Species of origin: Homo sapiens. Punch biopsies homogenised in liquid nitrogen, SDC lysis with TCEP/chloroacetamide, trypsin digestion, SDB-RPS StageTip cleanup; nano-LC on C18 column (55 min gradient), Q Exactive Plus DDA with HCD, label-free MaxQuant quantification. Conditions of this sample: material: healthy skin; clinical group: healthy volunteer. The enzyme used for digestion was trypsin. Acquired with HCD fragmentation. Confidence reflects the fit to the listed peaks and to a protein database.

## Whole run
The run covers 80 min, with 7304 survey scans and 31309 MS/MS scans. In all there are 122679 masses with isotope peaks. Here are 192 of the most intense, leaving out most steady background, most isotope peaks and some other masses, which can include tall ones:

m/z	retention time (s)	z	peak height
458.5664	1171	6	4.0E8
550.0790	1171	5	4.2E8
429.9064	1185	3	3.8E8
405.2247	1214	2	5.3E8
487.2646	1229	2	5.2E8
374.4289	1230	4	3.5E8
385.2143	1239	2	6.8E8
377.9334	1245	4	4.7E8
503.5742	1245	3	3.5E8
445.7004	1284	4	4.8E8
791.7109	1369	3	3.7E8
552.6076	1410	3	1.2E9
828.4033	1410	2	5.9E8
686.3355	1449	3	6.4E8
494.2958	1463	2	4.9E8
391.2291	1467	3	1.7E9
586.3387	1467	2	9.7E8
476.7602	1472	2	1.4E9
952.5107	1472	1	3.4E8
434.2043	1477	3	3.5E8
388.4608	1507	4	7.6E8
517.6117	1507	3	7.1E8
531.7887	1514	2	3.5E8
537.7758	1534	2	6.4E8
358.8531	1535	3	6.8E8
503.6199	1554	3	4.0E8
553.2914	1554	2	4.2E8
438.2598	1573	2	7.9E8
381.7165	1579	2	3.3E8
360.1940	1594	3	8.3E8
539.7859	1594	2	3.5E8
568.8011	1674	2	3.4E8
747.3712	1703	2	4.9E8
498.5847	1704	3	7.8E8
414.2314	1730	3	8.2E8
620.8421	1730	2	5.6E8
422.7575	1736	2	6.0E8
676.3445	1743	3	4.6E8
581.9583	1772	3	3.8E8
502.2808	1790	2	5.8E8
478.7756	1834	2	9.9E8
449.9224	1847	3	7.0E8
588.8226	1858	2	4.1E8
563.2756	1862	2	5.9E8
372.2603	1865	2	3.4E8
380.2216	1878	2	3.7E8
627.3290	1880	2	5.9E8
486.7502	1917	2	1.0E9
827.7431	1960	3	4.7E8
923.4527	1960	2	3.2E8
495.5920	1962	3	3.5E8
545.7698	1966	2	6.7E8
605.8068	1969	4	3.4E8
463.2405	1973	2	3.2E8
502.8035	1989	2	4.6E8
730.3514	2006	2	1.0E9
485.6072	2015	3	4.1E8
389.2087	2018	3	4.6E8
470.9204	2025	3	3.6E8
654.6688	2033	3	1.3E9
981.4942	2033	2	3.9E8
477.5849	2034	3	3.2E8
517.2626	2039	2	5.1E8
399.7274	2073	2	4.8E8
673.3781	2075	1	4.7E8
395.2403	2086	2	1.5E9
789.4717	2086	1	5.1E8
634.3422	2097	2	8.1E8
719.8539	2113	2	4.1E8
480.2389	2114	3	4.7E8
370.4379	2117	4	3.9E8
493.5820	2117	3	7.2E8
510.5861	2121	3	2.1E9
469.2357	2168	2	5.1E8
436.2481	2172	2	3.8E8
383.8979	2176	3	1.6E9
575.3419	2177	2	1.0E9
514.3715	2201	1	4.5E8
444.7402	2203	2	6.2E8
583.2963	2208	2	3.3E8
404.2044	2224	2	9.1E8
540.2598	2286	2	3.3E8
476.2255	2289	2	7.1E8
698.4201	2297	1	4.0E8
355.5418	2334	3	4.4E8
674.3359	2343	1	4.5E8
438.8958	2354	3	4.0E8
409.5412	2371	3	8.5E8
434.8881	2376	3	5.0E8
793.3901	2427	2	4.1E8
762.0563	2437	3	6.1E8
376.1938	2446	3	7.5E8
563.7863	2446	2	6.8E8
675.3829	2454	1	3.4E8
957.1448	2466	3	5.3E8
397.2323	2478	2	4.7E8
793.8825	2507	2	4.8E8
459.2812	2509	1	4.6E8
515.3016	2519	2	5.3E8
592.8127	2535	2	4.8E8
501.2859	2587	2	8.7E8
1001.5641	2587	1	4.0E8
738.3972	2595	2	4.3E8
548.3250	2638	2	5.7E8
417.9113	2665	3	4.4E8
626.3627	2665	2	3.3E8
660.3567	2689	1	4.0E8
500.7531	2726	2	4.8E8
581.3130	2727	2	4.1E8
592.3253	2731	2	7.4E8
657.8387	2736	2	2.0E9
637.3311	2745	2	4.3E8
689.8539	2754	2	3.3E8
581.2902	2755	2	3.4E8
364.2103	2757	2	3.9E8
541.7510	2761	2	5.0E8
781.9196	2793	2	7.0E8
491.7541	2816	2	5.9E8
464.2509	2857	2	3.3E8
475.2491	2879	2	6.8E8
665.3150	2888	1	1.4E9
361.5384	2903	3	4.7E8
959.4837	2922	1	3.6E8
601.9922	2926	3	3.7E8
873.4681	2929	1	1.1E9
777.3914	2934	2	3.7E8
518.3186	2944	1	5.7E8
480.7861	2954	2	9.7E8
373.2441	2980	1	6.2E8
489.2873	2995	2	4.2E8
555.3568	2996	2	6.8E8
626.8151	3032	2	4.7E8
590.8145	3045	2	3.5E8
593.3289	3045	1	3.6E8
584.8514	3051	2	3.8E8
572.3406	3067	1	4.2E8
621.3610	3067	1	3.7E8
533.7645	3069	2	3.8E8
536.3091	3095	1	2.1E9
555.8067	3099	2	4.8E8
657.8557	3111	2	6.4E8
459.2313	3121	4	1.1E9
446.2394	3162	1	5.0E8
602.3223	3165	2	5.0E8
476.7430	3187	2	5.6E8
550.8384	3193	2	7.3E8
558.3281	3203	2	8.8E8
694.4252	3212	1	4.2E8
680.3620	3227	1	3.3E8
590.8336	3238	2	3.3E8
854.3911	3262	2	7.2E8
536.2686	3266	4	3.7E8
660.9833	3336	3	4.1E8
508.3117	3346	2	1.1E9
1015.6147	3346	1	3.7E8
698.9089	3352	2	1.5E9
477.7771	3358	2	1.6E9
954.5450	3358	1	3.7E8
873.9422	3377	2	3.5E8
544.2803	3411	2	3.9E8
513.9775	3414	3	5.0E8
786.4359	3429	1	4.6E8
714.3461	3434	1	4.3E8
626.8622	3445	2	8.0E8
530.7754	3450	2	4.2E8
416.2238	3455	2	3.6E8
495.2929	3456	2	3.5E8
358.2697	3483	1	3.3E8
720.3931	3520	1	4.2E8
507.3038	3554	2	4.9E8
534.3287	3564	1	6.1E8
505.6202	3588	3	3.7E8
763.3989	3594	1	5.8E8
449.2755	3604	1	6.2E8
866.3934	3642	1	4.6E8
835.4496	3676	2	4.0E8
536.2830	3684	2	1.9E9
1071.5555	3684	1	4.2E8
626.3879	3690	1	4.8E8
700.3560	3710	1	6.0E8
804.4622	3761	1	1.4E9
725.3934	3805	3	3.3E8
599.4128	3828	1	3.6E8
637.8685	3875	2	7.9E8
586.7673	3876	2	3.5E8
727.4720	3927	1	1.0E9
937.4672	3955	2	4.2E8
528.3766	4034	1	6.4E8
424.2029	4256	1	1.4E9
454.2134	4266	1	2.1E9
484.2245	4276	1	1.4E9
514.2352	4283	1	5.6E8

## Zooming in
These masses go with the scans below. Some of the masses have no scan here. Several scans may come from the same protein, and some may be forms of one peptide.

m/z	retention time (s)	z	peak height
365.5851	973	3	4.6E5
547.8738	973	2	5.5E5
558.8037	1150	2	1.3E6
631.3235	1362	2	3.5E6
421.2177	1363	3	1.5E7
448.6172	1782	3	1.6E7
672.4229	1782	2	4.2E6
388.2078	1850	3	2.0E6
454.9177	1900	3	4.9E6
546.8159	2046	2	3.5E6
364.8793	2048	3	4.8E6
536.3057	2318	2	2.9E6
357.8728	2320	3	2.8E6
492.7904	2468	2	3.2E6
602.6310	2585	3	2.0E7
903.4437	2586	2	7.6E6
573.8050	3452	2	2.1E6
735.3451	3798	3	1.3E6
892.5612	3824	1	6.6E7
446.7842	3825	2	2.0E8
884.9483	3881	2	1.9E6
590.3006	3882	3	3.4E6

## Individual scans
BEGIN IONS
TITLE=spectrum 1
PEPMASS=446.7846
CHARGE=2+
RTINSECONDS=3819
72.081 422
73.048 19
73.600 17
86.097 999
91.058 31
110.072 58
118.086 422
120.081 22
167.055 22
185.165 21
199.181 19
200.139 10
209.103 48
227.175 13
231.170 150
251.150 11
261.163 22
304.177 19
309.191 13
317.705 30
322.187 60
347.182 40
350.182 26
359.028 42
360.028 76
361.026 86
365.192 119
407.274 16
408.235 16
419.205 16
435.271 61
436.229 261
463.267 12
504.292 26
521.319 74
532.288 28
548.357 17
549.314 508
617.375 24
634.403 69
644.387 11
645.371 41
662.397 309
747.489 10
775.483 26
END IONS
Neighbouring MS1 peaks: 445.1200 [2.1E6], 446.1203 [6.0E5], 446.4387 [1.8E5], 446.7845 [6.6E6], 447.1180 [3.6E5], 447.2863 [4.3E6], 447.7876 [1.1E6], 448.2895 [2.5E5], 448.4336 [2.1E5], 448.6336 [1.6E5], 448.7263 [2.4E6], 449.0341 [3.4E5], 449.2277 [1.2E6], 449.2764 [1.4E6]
Proposed sequence: NLHALILV (98%)
Source protein: Decorin (DCN, P07585)
Explained peaks:
  72.081 Imm-V
  86.097 Imm-L/I
  110.072 Imm-H
  118.086 y1
  199.181 int. LI-28
  200.139 a2
  209.103 int. HA
  227.175 int. LI
  231.170 y2
  251.150 int. LH
  322.187 int. LHA
  347.182 b3-18
  365.192 b3
  408.235 a4
  419.205 b4-17
  435.271 int. LHAL
  436.229 b4
  521.319 a5
  532.288 b5-17
  549.314 b5
  634.403 a6
  644.387 b6-18
  645.371 b6-17
  662.397 b6
  747.489 a7
  775.483 b7

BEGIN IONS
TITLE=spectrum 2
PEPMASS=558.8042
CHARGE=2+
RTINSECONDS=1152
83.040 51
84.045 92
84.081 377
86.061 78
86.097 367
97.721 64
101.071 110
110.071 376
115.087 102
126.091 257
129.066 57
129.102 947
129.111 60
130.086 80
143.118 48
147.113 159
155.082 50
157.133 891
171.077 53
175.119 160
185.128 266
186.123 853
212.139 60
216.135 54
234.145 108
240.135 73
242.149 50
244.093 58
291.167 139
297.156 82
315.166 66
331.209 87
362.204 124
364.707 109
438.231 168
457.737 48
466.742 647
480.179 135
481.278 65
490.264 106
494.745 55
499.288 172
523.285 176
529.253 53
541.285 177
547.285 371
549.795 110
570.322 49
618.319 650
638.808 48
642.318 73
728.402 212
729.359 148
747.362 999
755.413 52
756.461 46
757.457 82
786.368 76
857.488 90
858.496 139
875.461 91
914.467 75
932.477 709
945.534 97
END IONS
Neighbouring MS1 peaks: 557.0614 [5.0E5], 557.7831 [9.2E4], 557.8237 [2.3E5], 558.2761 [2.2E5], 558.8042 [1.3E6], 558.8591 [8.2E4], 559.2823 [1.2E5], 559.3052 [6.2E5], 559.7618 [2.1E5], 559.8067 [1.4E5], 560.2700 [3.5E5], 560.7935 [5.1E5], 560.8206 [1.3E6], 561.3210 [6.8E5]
Proposed sequence: AIGKEAGGAAGSK (99%)
Source protein: Dermokine (DMKN, Q6E0U4)
Explained peaks:
  84.045 Imm-E-18
  84.081 Imm-K-17
  86.097 Imm-L/I
  101.071 int. AG-28
  129.066 int. AG
  129.102 y1-18
  130.086 y1-17
  147.113 y1
  157.133 a2
  185.128 b2
  186.123 int. GK
  216.135 y2-18
  234.145 y2
  242.149 b3
  291.167 y3
  297.156 int. GKE-18
  315.166 int. GKE
  362.204 y4
  438.231 y10^2
  457.737 y11-18^2
  466.742 y11^2
  481.278 b5-18
  490.264 y6
  499.288 b5
  523.285 y12^2
  547.285 y7
  549.795 p-18^2
  570.322 b6
  618.319 y8
  729.359 y9-18
  747.362 y9
  755.413 b9
  875.461 y10
  914.467 y11-18
  932.477 y11

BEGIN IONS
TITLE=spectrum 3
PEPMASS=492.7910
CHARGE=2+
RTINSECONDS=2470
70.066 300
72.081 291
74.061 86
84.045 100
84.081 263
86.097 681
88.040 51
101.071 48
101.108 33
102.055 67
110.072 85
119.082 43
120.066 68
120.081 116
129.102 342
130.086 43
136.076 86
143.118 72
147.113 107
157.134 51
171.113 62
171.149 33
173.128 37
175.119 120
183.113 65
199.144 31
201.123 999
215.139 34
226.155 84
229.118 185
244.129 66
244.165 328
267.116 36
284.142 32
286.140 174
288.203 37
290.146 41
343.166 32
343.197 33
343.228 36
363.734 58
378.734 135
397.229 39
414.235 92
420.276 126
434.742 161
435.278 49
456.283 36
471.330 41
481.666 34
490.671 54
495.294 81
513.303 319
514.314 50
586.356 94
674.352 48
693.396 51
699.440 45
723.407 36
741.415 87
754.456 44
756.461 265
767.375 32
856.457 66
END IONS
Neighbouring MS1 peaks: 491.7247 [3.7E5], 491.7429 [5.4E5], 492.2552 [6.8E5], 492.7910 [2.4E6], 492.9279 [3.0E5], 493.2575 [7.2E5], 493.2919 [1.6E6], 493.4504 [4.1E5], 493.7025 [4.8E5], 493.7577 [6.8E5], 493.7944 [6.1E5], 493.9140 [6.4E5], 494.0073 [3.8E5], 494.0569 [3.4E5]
Proposed sequence: DLGLDKVPK (99%)
Source protein: Decorin (DCN, P07585)
Explained peaks:
  70.066 Imm-P
  72.081 Imm-V
  84.081 Imm-K-17
  86.097 Imm-L/I
  88.040 a1
  101.108 Imm-K
  129.102 y1-18
  130.086 y1-17
  143.118 int. LG-28
  147.113 y1
  171.113 int. LG
  201.123 a2
  226.155 y2-18
  229.118 b2
  244.129 int. DK
  244.165 y2
  286.140 b3
  343.197 int. DKV
  378.734 y7^2
  414.235 int. GLDK
  435.278 y8^2
  456.283 int. LDKV
  471.330 y4
  586.356 y5
  699.440 y6
  723.407 b7-18
  741.415 b7
  756.461 y7

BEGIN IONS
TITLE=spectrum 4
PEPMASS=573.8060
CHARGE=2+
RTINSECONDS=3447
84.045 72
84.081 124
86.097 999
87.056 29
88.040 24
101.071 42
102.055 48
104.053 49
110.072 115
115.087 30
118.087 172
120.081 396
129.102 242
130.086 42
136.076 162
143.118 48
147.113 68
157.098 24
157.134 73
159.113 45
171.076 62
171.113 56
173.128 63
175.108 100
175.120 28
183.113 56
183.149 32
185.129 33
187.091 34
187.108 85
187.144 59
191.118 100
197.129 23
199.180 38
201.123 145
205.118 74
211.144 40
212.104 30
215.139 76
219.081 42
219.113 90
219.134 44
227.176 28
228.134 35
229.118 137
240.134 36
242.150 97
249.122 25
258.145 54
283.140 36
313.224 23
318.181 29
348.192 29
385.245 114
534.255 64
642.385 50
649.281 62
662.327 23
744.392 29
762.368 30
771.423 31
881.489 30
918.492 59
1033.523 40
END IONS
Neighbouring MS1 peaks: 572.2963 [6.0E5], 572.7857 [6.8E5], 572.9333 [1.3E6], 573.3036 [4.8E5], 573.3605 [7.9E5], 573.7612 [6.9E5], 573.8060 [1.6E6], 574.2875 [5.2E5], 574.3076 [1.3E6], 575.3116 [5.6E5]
Proposed sequence: IDFEKEPLGV (99%)
Source protein: Cytoplasmic aconitate hydratase (ACO1, P21399)
Explained peaks:
  84.045 Imm-E-18
  84.081 Imm-K-17
  86.097 Imm-L/I
  88.040 Imm-D
  102.055 Imm-E
  118.087 y1
  120.081 Imm-F
  143.118 int. LG-28
  157.098 y2-18
  171.113 int. LG
  175.108 y2
  183.149 int. PL-28
  201.123 a2
  211.144 int. PL
  229.118 b2
  240.134 int. EK-18
  258.145 int. EK
  348.192 a3
  385.245 y4
  534.255 int. FEKE
  642.385 y6
  762.368 b6
  771.423 y7
  918.492 y8
  1033.523 y9

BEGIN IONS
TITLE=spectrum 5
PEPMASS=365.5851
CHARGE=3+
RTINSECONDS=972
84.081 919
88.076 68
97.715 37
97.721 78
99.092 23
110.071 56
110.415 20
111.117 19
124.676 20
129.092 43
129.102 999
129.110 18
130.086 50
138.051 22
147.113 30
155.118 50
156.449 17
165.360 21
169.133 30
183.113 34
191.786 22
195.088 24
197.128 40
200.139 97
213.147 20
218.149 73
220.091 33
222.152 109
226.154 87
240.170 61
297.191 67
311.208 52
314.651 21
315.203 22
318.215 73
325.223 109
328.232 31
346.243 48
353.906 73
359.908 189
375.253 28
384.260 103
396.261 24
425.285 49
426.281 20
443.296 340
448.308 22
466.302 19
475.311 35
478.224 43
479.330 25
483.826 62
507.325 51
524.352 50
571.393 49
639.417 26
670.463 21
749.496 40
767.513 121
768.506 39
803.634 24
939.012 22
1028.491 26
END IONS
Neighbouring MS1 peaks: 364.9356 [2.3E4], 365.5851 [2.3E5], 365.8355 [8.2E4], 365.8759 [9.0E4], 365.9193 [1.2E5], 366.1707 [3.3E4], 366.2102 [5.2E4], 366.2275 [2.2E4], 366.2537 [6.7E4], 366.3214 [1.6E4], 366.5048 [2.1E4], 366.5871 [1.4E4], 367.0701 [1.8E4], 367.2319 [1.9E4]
Proposed sequence: KAKPVKPKAK (99%)
Source protein: Histone H1.0 (H1-0, P07305)
Explained peaks:
  84.081 Imm-K-17
  129.102 y1-18
  130.086 y1-17
  147.113 y1
  183.113 b2-17
  200.139 b2
  213.147 b4^2
  218.149 y2
  222.152 y4^2
  297.191 int. AKP
  311.208 b3-17
  318.215 b6-17^2
  325.223 int. KPV
  328.232 b3
  346.243 y3
  359.908 p-17^3
  375.253 b7^2
  384.260 y7^2
  396.261 int. AKPV
  425.285 b4
  443.296 y4
  448.308 y8^2
  466.302 b9-17^2
  475.311 y9-17^2
  483.826 y9^2
  507.325 b5-17
  524.352 b5
  571.393 y5
  670.463 y6
  749.496 b7
  767.513 y7

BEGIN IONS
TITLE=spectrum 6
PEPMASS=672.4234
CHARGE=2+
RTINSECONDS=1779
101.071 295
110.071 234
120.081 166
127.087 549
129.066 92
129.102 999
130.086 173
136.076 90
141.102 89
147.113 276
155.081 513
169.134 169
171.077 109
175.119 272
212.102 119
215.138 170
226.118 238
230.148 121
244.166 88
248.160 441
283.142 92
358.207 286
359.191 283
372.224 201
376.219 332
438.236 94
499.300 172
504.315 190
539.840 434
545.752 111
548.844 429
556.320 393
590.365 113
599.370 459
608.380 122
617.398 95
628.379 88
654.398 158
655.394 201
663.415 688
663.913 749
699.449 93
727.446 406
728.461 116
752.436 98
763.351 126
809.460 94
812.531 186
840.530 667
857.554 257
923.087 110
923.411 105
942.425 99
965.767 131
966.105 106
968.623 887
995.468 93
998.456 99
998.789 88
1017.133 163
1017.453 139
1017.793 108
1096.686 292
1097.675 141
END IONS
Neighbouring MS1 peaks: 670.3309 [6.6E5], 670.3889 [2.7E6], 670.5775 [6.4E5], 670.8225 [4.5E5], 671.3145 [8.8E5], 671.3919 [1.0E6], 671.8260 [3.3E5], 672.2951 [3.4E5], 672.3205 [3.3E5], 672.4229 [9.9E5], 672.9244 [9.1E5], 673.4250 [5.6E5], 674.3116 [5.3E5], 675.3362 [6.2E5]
Proposed sequence: RLVTTGVLKQTK (99%)
Source protein: Histone H1.0 (H1-0, P07305)
Explained peaks:
  101.071 Imm-Q
  129.102 y1-18
  130.086 y1-17
  147.113 y1
  230.148 y2-18
  248.160 y2
  358.207 y3-18
  359.191 y3-17
  376.219 y3
  504.315 y4
  539.840 b10-18^2
  548.844 b10^2
  590.365 b11-18^2
  599.370 b11^2
  617.398 y5
  628.379 b6
  663.415 p-18^2
  663.913 p-17^2
  699.449 a7
  727.446 b7
  812.531 a8
  840.530 b8
  968.623 b9
  1096.686 b10

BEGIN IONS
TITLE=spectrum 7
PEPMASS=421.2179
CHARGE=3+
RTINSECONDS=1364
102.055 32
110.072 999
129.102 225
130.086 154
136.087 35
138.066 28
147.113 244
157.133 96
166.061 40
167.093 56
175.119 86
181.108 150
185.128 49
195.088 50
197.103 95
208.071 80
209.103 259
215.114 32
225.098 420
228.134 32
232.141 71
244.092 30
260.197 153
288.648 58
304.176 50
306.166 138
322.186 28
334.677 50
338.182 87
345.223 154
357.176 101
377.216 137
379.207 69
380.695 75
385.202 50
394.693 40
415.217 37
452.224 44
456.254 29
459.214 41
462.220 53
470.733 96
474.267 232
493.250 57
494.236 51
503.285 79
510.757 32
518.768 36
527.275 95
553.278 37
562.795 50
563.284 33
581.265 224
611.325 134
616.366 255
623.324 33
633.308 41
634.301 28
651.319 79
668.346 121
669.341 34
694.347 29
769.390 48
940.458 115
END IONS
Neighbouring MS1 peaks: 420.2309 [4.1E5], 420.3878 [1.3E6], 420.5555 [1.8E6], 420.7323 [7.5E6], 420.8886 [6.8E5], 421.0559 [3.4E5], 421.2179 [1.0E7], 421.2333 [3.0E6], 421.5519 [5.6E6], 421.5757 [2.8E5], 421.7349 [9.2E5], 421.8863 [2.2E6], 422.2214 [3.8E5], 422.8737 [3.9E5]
Proposed sequence: HALGNTGHEIGR (99%)
Source protein: Dermokine (DMKN, Q6E0U4)
Explained peaks:
  102.055 Imm-E
  110.072 Imm-H
  157.133 int. AL-28
  167.093 int. GH-28
  175.119 y1
  181.108 a2
  185.128 int. AL
  195.088 int. GH
  209.103 b2
  215.114 y2-17
  232.141 y2
  288.648 b6-18^2
  304.176 b3-18
  306.166 y5^2
  322.186 b3
  334.677 y6^2
  345.223 y3
  379.207 b4
  385.202 y7^2
  394.693 b8^2
  415.217 p-18^3
  456.254 y4-18
  459.214 b9^2
  462.220 y9-17^2
  470.733 y9^2
  474.267 y4
  493.250 b5
  527.275 y10^2
  562.795 y11^2
  611.325 y5
  623.324 a7
  633.308 b7-18
  651.319 b7
  668.346 y6
  769.390 y7
  940.458 y9

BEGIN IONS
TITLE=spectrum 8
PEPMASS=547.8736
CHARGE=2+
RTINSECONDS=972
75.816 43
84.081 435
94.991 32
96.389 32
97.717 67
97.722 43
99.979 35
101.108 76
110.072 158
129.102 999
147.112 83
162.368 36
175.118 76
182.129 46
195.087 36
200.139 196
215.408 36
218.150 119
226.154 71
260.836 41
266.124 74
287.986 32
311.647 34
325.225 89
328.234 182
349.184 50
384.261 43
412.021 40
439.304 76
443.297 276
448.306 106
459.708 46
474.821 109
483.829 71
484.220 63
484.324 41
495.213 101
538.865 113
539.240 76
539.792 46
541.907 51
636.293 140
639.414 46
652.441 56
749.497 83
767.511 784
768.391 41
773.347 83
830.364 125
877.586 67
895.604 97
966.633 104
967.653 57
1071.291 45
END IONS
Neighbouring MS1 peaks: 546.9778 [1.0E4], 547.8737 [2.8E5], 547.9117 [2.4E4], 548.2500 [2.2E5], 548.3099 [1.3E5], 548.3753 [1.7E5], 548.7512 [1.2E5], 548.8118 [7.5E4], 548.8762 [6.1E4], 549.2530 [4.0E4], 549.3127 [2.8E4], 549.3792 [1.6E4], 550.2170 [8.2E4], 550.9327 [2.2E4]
The same neutral mass as scan 5, in a different charge state and at about the same time. Recurring here: that scan's b7, y1, y2, y4, y7, y7^2, y8^2 and y9^2.
Proposed sequence: KAKPVKPKAK (99%)
Source protein: Histone H1.0 (H1-0, P07305)
Explained peaks:
  84.081 Imm-K-17
  101.108 a1
  129.102 y1-18
  147.112 y1
  182.129 b2-18
  200.139 b2
  218.150 y2
  226.154 int. KP
  325.225 int. KPV
  328.234 b3
  384.261 y7^2
  439.304 b8^2
  443.297 y4
  448.306 y8^2
  474.821 b9^2
  483.829 y9^2
  538.865 p-18^2
  652.441 b6
  749.497 b7
  767.511 y7
  877.586 b8
  895.604 y8
  966.633 y9

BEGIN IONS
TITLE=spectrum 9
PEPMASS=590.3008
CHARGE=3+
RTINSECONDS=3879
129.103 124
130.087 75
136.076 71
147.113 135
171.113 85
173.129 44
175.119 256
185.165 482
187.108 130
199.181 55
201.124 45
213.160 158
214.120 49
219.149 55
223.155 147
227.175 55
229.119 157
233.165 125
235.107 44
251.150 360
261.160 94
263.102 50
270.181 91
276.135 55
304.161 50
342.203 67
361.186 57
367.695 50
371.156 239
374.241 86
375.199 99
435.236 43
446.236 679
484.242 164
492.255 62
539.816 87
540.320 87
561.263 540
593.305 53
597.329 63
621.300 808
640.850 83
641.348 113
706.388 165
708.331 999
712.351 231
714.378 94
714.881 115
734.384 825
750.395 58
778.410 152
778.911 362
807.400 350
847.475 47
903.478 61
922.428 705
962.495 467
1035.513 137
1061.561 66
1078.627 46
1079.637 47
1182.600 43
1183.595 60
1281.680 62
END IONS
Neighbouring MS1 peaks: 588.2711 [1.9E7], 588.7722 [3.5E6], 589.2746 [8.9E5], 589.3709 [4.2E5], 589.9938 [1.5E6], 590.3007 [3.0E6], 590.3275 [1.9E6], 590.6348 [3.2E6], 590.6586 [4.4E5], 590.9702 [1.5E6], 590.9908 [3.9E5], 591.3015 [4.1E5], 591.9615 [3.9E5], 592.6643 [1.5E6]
Proposed sequence: HLPSGEILDVFDAAER (99%)
Source protein: Cytoplasmic aconitate hydratase (ACO1, P21399)
Explained peaks:
  175.119 y1
  199.181 int. IL-28
  201.124 int. LD-28
  223.155 a2
  227.175 int. IL
  229.119 int. LD
  235.107 int. FD-28
  251.150 b2
  263.102 int. FD
  304.161 y2
  342.203 int. ILD
  367.695 b7^2
  371.156 int. PSGE
  375.199 y3
  435.236 b4
  446.236 y4
  484.242 int. PSGEI
  492.255 b5
  561.263 y5
  593.305 a6
  597.329 int. PSGEIL
  621.300 b6
  706.388 a7
  708.331 y6
  734.384 b7
  807.400 y7
  847.475 b8
  922.428 y8
  962.495 b9
  1035.513 y9
  1061.561 b10

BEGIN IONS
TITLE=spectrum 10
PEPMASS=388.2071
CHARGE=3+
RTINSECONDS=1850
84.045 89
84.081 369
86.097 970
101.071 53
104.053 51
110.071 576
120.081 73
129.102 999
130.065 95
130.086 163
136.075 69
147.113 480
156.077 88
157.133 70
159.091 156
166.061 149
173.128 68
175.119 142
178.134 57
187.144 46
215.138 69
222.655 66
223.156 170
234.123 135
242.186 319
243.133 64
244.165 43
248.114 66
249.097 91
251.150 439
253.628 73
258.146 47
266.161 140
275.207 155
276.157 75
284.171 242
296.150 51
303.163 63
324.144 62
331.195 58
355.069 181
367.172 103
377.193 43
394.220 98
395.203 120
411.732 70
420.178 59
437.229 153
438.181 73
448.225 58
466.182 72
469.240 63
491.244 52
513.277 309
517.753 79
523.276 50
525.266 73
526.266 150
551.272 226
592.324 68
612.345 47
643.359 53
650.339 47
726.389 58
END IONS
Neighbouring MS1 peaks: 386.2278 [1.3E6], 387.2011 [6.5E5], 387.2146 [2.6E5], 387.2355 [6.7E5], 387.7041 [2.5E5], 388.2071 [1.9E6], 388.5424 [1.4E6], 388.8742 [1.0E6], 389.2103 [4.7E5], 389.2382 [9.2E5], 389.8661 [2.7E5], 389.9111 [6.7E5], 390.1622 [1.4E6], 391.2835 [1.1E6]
Proposed sequence: LHWNVTQHK (99%)
Source protein: Cytoplasmic aconitate hydratase (ACO1, P21399)
Explained peaks:
  84.045 Imm-Q-17
  84.081 Imm-K-17
  86.097 Imm-L/I
  101.071 Imm-Q
  110.071 Imm-H
  129.102 y1-18
  130.086 y1-17
  147.113 y1
  159.091 Imm-W
  223.156 a2
  251.150 b2
  266.161 y2-18
  284.171 y2
  296.150 int. HW-28
  324.144 int. HW
  367.172 int. TQH
  394.220 y3-18
  395.203 y3-17
  437.229 b3
  448.225 y7-17^2
  513.277 y4
  523.276 a4
  525.266 y8^2
  551.272 b4
  612.345 y5
  650.339 b5
  726.389 y6

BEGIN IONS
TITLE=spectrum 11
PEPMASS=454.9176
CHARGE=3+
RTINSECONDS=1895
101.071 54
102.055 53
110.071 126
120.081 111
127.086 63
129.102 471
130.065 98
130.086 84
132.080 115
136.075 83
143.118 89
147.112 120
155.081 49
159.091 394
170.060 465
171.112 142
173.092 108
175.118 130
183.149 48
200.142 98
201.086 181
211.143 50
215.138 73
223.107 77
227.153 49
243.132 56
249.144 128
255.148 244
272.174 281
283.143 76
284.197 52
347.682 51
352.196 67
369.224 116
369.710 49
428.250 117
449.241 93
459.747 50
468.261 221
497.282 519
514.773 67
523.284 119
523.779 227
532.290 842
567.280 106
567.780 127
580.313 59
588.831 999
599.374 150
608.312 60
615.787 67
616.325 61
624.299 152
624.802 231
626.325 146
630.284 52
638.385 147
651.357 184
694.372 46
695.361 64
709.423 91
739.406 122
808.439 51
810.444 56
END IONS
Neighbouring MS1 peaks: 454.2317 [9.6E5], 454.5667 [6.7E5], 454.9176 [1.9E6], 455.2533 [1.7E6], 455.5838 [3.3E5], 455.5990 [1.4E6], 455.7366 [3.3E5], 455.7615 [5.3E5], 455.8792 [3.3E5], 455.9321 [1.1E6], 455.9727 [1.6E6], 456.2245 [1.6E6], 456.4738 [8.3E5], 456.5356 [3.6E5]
Proposed sequence: WLQQRPGQPPR (99%)
Source protein: Immunoglobulin kappa variable 2-24 (IGKV2-24, A0A0C4DH68) (or a close relative)
Explained peaks:
  101.071 Imm-Q
  127.086 int. PG-28
  155.081 int. PG
  159.091 Imm-W
  175.118 y1
  249.144 y4^2
  255.148 y2-17
  272.174 y2
  352.196 y3-17
  369.224 y3
  449.241 p-17^3
  459.747 y8-17^2
  468.261 y8^2
  497.282 y4
  523.779 y9-17^2
  532.290 y9^2
  580.313 y10-17^2
  588.831 y10^2
  651.357 y6
  694.372 b5-18
  695.361 b5-17

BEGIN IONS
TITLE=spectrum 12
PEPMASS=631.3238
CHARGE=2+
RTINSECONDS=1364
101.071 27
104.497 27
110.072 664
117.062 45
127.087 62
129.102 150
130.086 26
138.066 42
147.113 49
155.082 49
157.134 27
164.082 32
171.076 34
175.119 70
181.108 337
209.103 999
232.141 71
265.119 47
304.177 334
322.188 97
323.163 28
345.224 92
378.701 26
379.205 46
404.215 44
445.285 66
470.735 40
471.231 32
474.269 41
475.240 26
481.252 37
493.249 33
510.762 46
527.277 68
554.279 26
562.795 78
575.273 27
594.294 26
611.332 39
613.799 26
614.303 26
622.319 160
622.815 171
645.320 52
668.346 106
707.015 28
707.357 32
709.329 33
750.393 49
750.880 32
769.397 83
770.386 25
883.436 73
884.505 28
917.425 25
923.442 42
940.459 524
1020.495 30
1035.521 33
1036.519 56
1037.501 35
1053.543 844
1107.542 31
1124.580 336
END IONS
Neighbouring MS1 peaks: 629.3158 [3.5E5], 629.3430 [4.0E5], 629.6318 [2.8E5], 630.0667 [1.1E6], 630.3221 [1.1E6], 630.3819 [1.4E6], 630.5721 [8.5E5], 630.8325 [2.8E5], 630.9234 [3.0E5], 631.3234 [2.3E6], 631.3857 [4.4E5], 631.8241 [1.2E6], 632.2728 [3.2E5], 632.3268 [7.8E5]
The same neutral mass as scan 7, in a different charge state and at about the same time. Shared peaks include that scan's y4, y5, y6, y7, y9, y9^2, y10^2 and y11^2.
Proposed sequence: HALGNTGHEIGR (99%)
Source protein: Dermokine (DMKN, Q6E0U4)
Explained peaks:
  110.072 Imm-H
  175.119 y1
  181.108 a2
  209.103 b2
  232.141 y2
  304.177 b3-18
  322.188 b3
  345.224 y3
  379.205 b4
  470.735 y9^2
  474.269 y4
  475.240 b5-18
  493.249 b5
  527.277 y10^2
  554.279 y11-17^2
  562.795 y11^2
  594.294 b6
  611.332 y5
  622.319 p-18^2
  622.815 p-17^2
  668.346 y6
  769.397 y7
  883.436 y8
  917.425 b9
  923.442 y9-17
  940.459 y9
  1035.521 y10-18
  1036.519 y10-17
  1053.543 y10
  1107.542 y11-17
  1124.580 y11

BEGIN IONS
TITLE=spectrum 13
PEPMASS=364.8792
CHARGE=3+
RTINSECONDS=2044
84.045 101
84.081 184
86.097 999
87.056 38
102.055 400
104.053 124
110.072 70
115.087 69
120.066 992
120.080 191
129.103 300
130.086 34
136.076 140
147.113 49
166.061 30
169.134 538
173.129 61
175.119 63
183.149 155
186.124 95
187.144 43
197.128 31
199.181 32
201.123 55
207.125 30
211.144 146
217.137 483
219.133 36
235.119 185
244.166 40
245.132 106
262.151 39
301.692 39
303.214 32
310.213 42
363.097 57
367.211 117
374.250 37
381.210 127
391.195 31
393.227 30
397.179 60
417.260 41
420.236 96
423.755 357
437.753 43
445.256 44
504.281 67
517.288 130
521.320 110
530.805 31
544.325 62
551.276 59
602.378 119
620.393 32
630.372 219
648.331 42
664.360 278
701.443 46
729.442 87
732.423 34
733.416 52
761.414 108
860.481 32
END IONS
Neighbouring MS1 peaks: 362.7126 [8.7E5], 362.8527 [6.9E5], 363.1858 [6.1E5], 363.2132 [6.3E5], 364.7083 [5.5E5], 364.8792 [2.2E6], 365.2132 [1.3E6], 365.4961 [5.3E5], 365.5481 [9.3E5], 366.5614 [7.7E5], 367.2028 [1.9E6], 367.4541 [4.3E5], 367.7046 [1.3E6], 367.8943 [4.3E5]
Proposed sequence: LMGKPHPLVT (95%)
Source protein: Cytoplasmic aconitate hydratase (ACO1, P21399)
Explained peaks:
  84.081 Imm-K-17
  86.097 Imm-L/I
  102.055 y1-18
  104.053 Imm-M
  110.072 Imm-H
  120.066 y1
  183.149 int. PL-28
  186.124 int. GK
  201.123 y2-18
  207.125 int. PH-28
  211.144 int. PL
  217.137 a2
  219.133 y2
  235.119 int. PH
  245.132 b2
  310.213 int. PLV
  381.210 b7^2
  420.236 int. GKPH
  437.753 b8^2
  445.256 int. PHPL
  544.325 int. PHPLV
  664.360 b6
  733.416 a7
  761.414 b7

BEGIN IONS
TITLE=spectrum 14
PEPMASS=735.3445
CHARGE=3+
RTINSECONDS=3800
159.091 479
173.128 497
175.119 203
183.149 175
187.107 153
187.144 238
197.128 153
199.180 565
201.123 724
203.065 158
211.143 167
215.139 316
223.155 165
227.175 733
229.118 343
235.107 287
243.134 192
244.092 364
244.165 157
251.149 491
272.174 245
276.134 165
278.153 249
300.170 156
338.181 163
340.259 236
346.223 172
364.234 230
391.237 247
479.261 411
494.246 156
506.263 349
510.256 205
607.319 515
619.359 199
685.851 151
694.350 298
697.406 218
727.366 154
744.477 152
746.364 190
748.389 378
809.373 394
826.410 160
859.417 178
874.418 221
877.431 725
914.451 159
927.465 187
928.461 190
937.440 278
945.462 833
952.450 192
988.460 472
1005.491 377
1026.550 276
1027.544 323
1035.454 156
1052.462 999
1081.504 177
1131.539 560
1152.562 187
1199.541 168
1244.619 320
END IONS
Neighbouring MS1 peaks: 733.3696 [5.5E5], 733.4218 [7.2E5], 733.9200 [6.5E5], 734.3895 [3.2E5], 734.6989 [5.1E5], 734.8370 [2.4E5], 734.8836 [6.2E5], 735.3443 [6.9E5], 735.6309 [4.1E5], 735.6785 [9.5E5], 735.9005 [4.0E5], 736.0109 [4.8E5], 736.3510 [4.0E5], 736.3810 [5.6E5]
Proposed sequence: unassigned

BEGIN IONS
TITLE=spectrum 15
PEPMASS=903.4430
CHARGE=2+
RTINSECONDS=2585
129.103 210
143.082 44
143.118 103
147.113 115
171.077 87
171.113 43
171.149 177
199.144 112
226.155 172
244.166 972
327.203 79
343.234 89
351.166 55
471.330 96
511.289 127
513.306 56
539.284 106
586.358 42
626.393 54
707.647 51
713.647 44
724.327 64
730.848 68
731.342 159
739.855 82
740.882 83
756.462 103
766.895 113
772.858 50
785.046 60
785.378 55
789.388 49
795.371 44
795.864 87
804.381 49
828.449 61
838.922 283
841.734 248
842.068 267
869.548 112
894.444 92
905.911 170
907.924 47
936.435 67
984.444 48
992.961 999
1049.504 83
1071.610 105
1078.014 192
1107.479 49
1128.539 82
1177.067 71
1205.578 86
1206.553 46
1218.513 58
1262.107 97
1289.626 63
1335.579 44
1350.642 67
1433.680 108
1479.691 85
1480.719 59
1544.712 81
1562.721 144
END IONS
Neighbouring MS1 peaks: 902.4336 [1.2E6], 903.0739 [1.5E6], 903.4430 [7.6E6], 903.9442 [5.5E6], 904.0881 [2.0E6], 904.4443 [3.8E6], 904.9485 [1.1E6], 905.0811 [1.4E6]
Against scan 3, this peptide measures about 821.30 Da heavier. Recurring here: that scan's y1, y2, y4, y5 and y7. Shifted by that mass: scan 3's b7 to 1562.721 (b12 here).
Proposed sequence: VVQC[Glutathione]SDLGLDKVPK (90%)
Source protein: Decorin (DCN, P07585)
Explained peaks:
  129.103 y1-18
  147.113 y1
  171.149 a2
  199.144 b2
  226.155 y2-18
  244.166 y2
  327.203 b3
  343.234 y3
  471.330 y4
  586.358 y5
  731.342 y11-18^2
  756.462 y7
  772.858 b12-18^2
  795.371 y12-18^2
  795.864 y12-17^2
  804.381 y12^2
  869.548 y8
  894.444 p-18^2
  1071.610 y10
  1479.691 y11
  1544.712 b12-18
  1562.721 b12

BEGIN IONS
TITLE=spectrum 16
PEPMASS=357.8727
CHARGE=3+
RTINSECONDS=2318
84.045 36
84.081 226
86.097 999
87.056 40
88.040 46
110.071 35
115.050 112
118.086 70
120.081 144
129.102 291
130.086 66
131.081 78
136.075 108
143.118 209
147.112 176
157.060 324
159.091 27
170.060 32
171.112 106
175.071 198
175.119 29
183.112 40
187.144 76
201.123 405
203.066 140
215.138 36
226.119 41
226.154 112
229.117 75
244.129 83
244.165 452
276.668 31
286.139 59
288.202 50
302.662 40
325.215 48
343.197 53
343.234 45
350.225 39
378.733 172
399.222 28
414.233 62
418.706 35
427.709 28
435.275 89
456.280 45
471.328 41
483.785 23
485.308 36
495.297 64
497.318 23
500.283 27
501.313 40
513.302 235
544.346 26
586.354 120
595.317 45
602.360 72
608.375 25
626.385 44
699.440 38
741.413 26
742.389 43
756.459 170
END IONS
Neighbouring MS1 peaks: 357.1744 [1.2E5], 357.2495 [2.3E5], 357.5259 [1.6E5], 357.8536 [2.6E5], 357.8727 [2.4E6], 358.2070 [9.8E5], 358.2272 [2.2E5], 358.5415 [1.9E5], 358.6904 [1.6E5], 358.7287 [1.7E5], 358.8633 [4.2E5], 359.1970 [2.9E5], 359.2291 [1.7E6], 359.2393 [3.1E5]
Relative to scan 3, this peptide measures about 87.03 Da heavier. The peaks in common include that scan's y1, y2, y4, y5, y6, y7, y7^2 and y8^2.
Proposed sequence: SDLGLDKVPK (99%)
Source protein: Decorin (DCN, P07585)
Explained peaks:
  84.081 Imm-K-17
  86.097 Imm-L/I
  88.040 Imm-D
  129.102 y1-18
  130.086 y1-17
  143.118 int. LG-28
  147.112 y1
  171.112 int. LG
  175.071 a2
  201.123 int. DL-28
  203.066 b2
  226.154 y2-18
  229.117 int. DL
  244.129 int. DK
  244.165 y2
  286.139 int. DLG
  343.197 int. DKV
  343.234 y3
  350.225 y6^2
  378.733 y7^2
  399.222 int. DLGL
  414.233 int. GLDK
  435.275 y8^2
  456.280 int. LDKV
  471.328 y4
  483.785 y9-18^2
  586.354 y5
  699.440 y6
  756.459 y7

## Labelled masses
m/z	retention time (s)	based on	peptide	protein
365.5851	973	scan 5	KAKPVKPKAK	H1-0
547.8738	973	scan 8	KAKPVKPKAK	H1-0
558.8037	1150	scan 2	AIGKEAGGAAGSK	DMKN
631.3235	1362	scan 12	HALGNTGHEIGR	DMKN
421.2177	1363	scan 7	HALGNTGHEIGR	DMKN
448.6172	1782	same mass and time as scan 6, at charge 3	RLVTTGVLKQTK	H1-0
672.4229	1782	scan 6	RLVTTGVLKQTK	H1-0
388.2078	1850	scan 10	LHWNVTQHK	ACO1
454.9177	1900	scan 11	WLQQRPGQPPR	IGKV2-24 (or a close relative)
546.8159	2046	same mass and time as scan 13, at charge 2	LMGKPHPLVT	ACO1
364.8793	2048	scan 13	LMGKPHPLVT	ACO1
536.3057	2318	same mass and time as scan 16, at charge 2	SDLGLDKVPK	DCN
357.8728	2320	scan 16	SDLGLDKVPK	DCN
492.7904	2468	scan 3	DLGLDKVPK	DCN
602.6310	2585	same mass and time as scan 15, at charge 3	VVQC[Glutathione]SDLGLDKVPK	DCN
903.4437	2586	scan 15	VVQC[Glutathione]SDLGLDKVPK	DCN
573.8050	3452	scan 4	IDFEKEPLGV	ACO1
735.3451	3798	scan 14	no label	-
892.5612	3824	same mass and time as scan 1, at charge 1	NLHALILV	DCN
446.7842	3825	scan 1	NLHALILV	DCN
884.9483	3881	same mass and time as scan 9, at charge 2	HLPSGEILDVFDAAER	ACO1
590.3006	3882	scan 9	HLPSGEILDVFDAAER	ACO1

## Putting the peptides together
- Scans 1, 3, 15 and 16: 4 peptides of Decorin (DCN, P07585). These scans cover residues 64-77 and 106-113 of its 359 residues.
- Scans 2, 7 and 12: 2 peptides of Dermokine (DMKN, Q6E0U4). These scans cover residues 54-66 and 104-115 of its 476 residues.
- Scans 4, 9, 10 and 13: 4 peptides of Cytoplasmic aconitate hydratase (ACO1, P21399). These scans cover residues 64-72, 247-256, 568-577 and 743-758 of its 889 residues.
- Scans 5, 6 and 8: 2 peptides of Histone H1.0 (H1-0, P07305). These scans cover residues 74-85 and 175-184 of its 194 residues.